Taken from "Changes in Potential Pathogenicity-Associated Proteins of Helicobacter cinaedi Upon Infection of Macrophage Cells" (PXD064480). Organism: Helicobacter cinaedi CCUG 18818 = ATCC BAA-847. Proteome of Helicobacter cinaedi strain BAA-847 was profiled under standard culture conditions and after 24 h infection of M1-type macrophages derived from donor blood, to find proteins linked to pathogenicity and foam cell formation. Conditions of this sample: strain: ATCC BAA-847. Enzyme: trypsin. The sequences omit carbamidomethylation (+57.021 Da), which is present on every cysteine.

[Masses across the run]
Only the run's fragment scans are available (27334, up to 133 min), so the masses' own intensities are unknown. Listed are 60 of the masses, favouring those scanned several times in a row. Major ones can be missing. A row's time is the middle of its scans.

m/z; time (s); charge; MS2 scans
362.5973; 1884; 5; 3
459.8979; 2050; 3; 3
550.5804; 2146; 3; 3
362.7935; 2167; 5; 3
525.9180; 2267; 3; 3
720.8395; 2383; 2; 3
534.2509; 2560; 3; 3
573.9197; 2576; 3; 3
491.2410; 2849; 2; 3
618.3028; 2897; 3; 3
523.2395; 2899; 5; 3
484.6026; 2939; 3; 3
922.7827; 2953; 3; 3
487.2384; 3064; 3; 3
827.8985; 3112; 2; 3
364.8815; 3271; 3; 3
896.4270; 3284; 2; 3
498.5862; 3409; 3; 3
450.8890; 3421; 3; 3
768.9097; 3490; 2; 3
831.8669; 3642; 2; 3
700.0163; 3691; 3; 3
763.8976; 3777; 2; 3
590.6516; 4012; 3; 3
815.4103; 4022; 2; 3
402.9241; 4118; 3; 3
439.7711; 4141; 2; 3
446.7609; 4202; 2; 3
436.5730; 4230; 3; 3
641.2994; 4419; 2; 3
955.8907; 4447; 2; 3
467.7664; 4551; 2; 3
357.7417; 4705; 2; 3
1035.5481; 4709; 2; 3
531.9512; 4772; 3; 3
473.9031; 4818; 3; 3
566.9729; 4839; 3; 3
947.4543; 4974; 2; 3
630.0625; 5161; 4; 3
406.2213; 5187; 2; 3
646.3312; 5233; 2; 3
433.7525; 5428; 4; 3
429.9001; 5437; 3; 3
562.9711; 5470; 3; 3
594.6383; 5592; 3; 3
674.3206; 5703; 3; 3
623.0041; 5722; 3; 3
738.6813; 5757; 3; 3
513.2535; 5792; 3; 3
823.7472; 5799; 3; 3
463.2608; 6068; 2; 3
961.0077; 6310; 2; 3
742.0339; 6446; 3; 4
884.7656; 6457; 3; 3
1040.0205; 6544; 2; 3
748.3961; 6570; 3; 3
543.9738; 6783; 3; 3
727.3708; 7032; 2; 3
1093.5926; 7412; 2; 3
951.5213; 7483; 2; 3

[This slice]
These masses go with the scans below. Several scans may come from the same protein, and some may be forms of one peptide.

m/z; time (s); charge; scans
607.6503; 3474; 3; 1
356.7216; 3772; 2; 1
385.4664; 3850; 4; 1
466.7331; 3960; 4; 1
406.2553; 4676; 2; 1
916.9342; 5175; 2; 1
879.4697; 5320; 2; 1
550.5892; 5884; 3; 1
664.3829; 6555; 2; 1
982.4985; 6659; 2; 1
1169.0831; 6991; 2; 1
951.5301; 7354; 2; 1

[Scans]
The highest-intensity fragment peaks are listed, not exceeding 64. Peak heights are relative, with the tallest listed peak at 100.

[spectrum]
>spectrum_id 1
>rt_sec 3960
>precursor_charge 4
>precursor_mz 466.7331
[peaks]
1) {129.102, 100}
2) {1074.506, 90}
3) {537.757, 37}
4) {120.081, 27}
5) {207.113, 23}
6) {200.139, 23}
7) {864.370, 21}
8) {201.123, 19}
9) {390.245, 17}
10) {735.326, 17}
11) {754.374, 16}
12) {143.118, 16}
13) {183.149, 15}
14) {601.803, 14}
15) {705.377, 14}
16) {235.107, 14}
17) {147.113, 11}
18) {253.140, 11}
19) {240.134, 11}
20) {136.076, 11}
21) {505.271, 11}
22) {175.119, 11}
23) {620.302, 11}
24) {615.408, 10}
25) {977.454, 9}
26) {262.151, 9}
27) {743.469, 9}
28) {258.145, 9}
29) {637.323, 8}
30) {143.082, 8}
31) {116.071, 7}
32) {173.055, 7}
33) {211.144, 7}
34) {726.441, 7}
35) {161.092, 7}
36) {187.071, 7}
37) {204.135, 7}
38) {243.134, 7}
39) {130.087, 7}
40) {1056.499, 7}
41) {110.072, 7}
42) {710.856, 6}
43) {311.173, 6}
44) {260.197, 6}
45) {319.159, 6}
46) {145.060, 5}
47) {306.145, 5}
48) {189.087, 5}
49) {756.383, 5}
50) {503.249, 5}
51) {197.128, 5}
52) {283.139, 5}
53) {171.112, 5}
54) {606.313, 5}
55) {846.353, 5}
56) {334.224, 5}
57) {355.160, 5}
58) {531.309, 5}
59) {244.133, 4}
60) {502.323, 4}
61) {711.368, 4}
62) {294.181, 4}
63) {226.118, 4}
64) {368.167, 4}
Possible peptides: unidentified

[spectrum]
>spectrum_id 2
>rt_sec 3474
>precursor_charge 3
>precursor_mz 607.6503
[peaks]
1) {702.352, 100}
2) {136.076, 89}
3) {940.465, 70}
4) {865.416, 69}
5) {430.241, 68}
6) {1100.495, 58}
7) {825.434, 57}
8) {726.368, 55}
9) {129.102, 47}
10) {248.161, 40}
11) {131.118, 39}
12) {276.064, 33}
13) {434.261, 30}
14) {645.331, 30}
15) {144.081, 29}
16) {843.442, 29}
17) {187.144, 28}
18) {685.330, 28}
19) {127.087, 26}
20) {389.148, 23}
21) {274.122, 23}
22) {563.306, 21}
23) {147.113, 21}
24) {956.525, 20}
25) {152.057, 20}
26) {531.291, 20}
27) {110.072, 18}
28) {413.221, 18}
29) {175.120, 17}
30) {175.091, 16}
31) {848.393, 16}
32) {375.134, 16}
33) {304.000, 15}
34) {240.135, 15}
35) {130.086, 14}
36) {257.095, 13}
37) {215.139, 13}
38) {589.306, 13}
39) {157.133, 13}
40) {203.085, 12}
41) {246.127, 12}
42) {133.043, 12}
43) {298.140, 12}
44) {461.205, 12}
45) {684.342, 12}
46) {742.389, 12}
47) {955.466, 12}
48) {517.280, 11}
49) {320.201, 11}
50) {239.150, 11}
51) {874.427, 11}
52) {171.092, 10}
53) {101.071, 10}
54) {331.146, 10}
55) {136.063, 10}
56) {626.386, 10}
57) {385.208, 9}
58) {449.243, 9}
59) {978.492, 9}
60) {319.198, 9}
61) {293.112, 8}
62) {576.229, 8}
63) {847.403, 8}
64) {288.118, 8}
Possible peptides:
* AMQKPSVTLYGNTPASR	very strong, 99%
Ions assigned: 101.07 is Q immonium | 136.08 is Y immonium | 175.09 is a2 | 175.12 is y1 | 187.14 is internal-TL-CO | 203.09 is b2 | 215.14 is internal-TL | 331.15 is b3 | 385.21 is internal-PSVT | 413.22 is y4-NH3 | 430.24 is y4 | 531.29 is y5 | 645.33 is y6 | 684.34 is y7-H2O | 685.33 is y7-NH3 | 702.35 is y7 | 742.39 is b7 | 825.43 is b8-H2O | 843.44 is b8 | 847.40 is y8-H2O | 848.39 is y8-NH3 | 865.42 is y8 | 956.53 is b9 | 978.49 is y9

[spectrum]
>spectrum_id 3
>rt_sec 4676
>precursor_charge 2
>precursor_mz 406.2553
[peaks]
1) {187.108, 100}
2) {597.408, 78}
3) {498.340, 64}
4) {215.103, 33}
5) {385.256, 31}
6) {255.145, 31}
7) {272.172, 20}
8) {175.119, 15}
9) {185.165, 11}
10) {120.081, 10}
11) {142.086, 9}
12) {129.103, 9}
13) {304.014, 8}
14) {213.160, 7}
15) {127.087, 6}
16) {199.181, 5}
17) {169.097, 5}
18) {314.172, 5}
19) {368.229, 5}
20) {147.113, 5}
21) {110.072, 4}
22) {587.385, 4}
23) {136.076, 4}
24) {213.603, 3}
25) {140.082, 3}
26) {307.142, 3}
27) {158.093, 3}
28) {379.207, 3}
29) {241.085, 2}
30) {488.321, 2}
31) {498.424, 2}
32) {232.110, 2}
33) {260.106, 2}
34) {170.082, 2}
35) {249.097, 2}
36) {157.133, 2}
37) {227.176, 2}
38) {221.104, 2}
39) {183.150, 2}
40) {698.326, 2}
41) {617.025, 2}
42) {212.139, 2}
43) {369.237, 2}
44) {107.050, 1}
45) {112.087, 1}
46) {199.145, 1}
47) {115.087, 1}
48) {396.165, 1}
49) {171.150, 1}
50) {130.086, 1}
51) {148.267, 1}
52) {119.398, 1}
Possible peptides:
* DVVLLPR	very strong, 99%
Ions assigned: 112.09 is R-NH3 immonium | 158.09 is y1-NH3 | 171.15 is internal-VV-CO | 175.12 is y1 | 185.17 is internal-VL-CO | 187.11 is a2 | 199.15 is internal-VV | 199.18 is internal-LL-CO | 213.16 is internal-VL | 215.10 is b2 | 227.18 is internal-LL | 255.15 is y2-NH3 | 272.17 is y2 | 314.17 is b3 | 368.23 is y3-NH3 | 385.26 is y3 | 498.34 is y4 | 597.41 is y5

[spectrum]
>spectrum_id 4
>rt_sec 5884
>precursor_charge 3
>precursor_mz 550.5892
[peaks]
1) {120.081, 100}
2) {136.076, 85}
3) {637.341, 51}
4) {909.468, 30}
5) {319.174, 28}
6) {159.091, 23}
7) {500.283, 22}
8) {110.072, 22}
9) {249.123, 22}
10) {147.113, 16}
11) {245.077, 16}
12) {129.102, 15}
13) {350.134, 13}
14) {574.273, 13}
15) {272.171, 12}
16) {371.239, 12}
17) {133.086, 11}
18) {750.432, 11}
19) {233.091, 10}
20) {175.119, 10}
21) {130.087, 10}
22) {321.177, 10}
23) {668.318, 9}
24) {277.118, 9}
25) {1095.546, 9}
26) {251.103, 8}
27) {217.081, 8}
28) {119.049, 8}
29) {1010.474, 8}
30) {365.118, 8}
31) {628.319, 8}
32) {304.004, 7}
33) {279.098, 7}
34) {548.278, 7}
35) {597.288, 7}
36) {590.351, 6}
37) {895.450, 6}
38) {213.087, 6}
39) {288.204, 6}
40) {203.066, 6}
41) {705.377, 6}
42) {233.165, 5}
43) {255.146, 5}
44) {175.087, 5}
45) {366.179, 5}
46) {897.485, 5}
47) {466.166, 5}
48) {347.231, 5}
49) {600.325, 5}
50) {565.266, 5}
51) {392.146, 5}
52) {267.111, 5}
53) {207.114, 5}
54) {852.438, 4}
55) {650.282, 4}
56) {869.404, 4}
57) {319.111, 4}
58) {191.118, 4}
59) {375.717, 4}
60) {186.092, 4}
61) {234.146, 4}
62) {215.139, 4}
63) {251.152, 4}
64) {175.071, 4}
Possible peptides:
* YDEFWGFDKDSIK	very strong, 99%
Ions assigned: 120.08 is F immonium | 129.10 is y1-H2O | 130.09 is y1-NH3 | 136.08 is Y immonium | 147.11 is y1 | 159.09 is W immonium | 175.07 is internal-DS-CO | 203.07 is internal-DS | 217.08 is internal-DE-CO | 245.08 is internal-DE | 249.12 is internal-EF-CO | 251.10 is a2 | 277.12 is internal-EF | 279.10 is b2 | 347.23 is y3 | 392.15 is internal-DEF | 548.28 is y9 2+ | 590.35 is y5 | 705.38 is y6 | 852.44 is y7 | 909.47 is y8 | 1095.55 is y9

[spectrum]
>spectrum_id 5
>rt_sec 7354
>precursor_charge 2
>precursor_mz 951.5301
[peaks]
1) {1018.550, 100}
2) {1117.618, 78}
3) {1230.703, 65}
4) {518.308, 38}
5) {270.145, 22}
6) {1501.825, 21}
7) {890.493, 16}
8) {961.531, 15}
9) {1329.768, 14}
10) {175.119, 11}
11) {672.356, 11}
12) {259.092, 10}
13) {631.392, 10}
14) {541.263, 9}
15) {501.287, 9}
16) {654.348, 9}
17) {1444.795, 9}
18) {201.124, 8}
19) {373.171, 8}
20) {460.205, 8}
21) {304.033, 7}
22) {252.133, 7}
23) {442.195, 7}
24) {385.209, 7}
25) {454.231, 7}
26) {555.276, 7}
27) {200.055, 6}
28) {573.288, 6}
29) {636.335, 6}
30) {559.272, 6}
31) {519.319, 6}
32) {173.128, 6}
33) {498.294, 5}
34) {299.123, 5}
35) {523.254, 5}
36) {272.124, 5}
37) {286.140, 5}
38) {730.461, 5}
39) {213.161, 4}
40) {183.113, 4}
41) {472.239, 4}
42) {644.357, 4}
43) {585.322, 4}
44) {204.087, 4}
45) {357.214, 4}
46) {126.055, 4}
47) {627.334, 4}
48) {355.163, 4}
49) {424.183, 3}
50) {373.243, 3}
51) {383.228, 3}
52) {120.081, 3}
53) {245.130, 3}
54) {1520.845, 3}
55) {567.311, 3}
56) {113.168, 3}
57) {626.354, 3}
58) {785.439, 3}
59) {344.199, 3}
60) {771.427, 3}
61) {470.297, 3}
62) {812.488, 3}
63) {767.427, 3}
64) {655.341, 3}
Possible peptides:
* LSSLGDVIVGACVLPFVR	very strong, 99%
Ions assigned: 120.08 is F immonium | 173.13 is a2 | 175.12 is y1 | 183.11 is b2-H2O | 201.12 is b2 | 213.16 is internal-VI | 245.13 is internal-PF | 270.15 is b3-H2O | 272.12 is internal-GDV | 286.14 is internal-LGD | 344.20 is internal-PFV | 373.17 is internal-SLGD | 383.23 is b4-H2O | 385.21 is internal-LGDV | 501.29 is y4-NH3 | 518.31 is y4 | 555.28 is b6-H2O | 573.29 is b6 | 631.39 is y5 | 644.36 is a7 | 654.35 is b7-H2O | 672.36 is b7 | 730.46 is y6 | 767.43 is b8-H2O | 785.44 is b8 | 890.49 is y7 | 961.53 is y8 | 1018.55 is y9 | 1117.62 is y10 | 1230.70 is y11 | 1329.77 is y12 | 1444.80 is y13 | 1501.83 is y14

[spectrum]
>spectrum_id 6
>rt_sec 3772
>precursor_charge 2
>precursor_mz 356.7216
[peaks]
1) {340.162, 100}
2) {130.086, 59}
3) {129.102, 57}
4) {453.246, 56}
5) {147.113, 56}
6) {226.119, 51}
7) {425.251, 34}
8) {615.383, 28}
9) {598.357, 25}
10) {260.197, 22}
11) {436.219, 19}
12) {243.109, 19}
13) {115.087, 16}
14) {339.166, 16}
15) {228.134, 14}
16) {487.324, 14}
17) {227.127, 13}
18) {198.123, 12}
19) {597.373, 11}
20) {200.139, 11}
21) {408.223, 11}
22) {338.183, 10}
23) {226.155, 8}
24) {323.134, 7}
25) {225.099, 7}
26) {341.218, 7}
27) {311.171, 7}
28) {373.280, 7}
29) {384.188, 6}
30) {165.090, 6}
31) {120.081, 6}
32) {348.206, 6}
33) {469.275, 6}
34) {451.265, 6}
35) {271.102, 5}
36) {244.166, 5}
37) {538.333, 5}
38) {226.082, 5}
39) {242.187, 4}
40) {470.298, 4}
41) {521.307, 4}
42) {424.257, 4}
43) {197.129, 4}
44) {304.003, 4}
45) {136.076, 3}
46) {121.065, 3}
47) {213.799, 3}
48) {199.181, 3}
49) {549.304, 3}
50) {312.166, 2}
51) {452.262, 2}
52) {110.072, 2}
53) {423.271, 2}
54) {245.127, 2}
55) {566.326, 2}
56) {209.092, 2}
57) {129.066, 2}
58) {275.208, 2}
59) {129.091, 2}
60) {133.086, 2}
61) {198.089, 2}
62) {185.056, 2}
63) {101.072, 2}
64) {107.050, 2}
Possible peptides: unidentified

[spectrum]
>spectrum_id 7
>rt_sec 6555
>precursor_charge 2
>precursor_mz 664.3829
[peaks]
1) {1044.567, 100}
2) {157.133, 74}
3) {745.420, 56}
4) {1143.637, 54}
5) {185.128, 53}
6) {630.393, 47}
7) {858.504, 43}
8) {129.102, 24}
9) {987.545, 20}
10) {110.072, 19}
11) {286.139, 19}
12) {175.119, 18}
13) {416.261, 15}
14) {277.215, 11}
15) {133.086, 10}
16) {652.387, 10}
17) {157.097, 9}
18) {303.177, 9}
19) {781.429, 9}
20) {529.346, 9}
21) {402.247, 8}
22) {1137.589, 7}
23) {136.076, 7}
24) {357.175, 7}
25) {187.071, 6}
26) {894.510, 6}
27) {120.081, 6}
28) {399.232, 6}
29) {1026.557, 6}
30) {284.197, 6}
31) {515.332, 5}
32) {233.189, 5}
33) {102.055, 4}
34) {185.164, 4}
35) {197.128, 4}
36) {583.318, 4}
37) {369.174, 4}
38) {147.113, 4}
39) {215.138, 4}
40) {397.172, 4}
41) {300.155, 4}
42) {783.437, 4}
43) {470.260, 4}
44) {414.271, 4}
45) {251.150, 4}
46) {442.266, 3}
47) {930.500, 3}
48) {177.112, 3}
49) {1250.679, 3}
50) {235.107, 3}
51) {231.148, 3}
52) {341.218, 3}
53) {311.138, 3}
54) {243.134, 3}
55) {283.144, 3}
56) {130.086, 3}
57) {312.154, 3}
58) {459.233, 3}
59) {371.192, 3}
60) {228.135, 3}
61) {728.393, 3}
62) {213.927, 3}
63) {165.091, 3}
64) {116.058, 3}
Possible peptides:
* AIVGEIDTILQR	very strong, 99%
Ions assigned: 102.06 is E immonium | 129.10 is internal-VG-CO | 157.10 is internal-VG | 157.13 is a2 | 175.12 is y1 | 185.13 is b2 | 187.07 is internal-GE | 197.13 is internal-TI-H2O | 215.14 is internal-TI | 243.13 is internal-EI | 284.20 is b3 | 286.14 is internal-VGE | 300.16 is internal-GEI | 303.18 is y2 | 341.22 is b4 | 399.23 is y3-NH3 | 416.26 is y3 | 442.27 is a5 | 470.26 is b5 | 529.35 is y4 | 630.39 is y5 | 728.39 is y6-NH3 | 745.42 is y6 | 858.50 is y7 | 987.55 is y8 | 1026.56 is y9-H2O | 1044.57 is y9 | 1143.64 is y10
Looks chimeric with: KFYATELNELEHIINR [z=3] - 402.25 is y3 | 515.33 is y4 | 652.39 is y5 | 781.43 is y6 | 894.51 is y7 | 1250.68 is y10

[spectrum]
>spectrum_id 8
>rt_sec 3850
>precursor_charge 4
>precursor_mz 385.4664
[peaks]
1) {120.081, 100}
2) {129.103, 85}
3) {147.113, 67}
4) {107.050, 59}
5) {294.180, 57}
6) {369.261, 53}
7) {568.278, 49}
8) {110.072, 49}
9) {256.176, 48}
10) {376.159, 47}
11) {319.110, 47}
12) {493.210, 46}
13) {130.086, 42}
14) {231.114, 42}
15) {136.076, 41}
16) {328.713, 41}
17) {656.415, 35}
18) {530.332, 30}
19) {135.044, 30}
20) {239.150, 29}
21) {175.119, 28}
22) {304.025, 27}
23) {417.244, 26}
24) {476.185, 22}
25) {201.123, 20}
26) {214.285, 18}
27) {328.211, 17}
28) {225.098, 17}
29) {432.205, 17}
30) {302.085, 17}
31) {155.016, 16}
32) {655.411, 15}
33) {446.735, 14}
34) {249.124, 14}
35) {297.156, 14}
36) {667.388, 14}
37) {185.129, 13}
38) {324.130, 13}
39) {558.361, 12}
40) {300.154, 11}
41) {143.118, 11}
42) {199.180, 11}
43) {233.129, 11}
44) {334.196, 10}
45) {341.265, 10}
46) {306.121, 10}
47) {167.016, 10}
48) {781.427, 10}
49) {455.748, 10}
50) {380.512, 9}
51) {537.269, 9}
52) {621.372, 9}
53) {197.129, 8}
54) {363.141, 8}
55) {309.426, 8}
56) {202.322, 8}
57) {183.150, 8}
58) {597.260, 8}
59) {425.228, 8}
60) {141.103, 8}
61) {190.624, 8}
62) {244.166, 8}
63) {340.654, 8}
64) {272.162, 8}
Possible peptides:
* VRIPYENHILER	very strong, 99%
Ions assigned: 110.07 is H immonium | 120.08 is b2-NH3 2+ | 136.08 is Y immonium | 175.12 is y1 | 239.15 is b2-NH3 | 256.18 is b2 | 334.20 is y5 2+ | 341.27 is a3 | 369.26 is b3 | 417.24 is y3 | 446.74 is y7-H2O 2+ | 455.75 is y7 2+ | 530.33 is y4 | 537.27 is y8 2+ | 667.39 is y5 | 781.43 is y6

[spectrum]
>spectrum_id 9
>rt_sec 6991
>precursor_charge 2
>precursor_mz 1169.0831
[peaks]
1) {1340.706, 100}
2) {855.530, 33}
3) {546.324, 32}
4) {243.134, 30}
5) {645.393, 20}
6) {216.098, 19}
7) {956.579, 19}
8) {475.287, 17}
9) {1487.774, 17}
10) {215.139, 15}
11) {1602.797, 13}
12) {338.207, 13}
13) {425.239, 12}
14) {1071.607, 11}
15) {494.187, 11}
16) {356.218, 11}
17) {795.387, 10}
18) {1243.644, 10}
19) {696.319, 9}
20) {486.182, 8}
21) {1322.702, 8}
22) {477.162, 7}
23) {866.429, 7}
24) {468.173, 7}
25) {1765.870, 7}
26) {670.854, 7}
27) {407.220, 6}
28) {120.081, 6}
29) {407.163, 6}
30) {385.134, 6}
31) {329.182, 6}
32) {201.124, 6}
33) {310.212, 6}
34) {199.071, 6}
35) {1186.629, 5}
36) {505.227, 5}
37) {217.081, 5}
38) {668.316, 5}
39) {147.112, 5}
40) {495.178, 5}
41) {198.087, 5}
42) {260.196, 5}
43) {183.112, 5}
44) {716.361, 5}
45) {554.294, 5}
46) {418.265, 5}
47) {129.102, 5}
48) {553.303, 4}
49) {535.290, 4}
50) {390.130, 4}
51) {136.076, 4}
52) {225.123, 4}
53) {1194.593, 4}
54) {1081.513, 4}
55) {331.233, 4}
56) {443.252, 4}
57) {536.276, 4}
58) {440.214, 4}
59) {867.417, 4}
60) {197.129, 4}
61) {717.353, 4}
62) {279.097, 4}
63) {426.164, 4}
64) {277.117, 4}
Possible peptides: unidentified

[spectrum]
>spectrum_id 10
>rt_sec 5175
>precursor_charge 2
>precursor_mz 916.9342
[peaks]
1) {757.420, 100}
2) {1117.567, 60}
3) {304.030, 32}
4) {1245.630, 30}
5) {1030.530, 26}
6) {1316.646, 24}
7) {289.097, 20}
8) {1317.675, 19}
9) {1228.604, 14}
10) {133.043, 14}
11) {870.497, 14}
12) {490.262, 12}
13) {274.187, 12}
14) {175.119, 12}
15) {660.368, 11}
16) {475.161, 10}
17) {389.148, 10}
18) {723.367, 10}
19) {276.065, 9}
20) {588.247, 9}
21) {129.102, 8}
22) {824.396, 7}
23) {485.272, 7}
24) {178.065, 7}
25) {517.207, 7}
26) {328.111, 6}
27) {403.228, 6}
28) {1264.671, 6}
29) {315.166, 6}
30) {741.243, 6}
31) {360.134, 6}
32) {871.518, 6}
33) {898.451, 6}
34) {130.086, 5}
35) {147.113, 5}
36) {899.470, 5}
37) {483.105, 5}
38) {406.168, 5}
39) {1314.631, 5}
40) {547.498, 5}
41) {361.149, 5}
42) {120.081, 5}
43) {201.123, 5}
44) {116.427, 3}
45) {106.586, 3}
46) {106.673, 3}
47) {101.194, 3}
Possible peptides:
* LDCQAQSCLPGLSEVR	very strong, 99%
Ions assigned: 133.04 is C(cam) immonium | 175.12 is y1 | 201.12 is a2 | 274.19 is y2 | 276.07 is internal-DC | 289.10 is internal-CQ | 360.13 is internal-CQA | 361.15 is a3 | 389.15 is b3 | 403.23 is y3 | 475.16 is internal-DCQA | 490.26 is y4 | 517.21 is b4 | 588.25 is b5 | 660.37 is y6 | 757.42 is y7 | 870.50 is y8 | 1030.53 is y9 | 1117.57 is y10 | 1228.60 is y11-NH3 | 1245.63 is y11 | 1316.65 is y12

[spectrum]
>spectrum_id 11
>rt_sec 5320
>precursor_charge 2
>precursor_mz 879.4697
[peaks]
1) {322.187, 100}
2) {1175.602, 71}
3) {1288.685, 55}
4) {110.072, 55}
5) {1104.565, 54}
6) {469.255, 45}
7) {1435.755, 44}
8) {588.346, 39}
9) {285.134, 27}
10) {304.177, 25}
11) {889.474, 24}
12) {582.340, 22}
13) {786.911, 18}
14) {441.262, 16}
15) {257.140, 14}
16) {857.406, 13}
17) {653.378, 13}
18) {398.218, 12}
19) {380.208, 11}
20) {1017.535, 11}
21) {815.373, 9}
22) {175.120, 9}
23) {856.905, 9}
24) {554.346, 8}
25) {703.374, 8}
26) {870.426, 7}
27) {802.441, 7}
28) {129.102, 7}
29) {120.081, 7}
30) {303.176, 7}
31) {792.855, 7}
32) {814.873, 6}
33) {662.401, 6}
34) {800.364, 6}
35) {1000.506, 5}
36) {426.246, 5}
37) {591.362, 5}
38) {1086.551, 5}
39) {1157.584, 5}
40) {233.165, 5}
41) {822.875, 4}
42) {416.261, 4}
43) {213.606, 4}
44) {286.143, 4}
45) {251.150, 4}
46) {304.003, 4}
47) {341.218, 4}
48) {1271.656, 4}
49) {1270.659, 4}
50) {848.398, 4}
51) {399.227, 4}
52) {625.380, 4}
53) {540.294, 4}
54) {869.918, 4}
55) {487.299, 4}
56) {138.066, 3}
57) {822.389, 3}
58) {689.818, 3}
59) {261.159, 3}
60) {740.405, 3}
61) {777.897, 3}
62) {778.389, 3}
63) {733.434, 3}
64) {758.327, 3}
Possible peptides: no confident match

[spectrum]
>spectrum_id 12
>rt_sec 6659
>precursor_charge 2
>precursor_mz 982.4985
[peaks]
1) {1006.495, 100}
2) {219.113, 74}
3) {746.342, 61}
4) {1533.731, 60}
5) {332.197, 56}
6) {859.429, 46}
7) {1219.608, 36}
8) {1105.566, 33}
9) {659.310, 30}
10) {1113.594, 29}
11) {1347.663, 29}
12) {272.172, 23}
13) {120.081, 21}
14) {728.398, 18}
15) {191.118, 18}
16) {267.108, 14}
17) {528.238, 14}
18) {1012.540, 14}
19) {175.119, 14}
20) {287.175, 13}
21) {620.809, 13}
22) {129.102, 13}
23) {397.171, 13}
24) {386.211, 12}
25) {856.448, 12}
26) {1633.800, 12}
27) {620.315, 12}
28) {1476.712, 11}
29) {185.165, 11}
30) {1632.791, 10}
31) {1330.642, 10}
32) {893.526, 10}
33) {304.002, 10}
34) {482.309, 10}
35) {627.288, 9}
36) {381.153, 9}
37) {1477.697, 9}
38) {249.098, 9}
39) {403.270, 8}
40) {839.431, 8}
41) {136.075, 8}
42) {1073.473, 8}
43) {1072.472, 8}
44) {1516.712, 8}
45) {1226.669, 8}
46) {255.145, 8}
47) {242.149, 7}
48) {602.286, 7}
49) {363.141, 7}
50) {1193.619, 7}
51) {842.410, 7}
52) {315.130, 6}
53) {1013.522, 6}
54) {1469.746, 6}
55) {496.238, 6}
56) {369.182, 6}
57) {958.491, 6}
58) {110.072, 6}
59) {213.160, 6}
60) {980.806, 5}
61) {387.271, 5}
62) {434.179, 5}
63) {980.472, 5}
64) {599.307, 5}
Possible peptides:
* FALVGEQNVFLSGSENPR	very strong, 99%
Ions assigned: 120.08 is F immonium | 175.12 is y1 | 185.17 is internal-LV-CO | 191.12 is a2 | 213.16 is internal-LV | 219.11 is b2 | 255.15 is y2-NH3 | 272.17 is y2 | 315.13 is internal-GEQ | 332.20 is b3 | 386.21 is y3 | 602.29 is y5 | 659.31 is y6 | 746.34 is y7 | 842.41 is b8-NH3 | 859.43 is b8 | 958.49 is b9 | 1006.50 is y9 | 1105.57 is b10 | 1219.61 is y11 | 1330.64 is y12-NH3 | 1347.66 is y12 | 1476.71 is y13 | 1516.71 is y14-NH3 | 1533.73 is y14 | 1632.79 is y15 | 1633.80 is y15 iso1

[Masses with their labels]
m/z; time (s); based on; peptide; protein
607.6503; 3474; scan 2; AMQKPSVTLYGNTPASR; rfaC
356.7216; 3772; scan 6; no label; -
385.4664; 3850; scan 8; VRIPYENHILER; rfaC
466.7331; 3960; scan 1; no label; -
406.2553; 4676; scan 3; DVVLLPR; rfaC
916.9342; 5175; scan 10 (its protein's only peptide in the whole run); LDCQAQSCLPGLSEVR; MORN repeat protein (A0ABN0B8U5) (rests on one peptide)
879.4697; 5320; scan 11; no label; -
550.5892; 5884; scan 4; YDEFWGFDKDSIK; rfaC
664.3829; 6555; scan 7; AIVGEIDTILQR; rfaC
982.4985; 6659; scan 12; FALVGEQNVFLSGSENPR; rfaC
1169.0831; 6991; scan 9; no label; -
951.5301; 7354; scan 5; LSSLGDVIVGACVLPFVR; rfaC

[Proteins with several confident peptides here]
- Scans 2, 3, 4, 5, 7, 8 and 12: 7 peptides of Lipopolysaccharide heptosyltransferase 1 (rfaC, A0ABN0BAY8). These scans cover residues 10-27, 108-120, 132-143, 250-256, 285-319 and 334-345 of its 355 residues.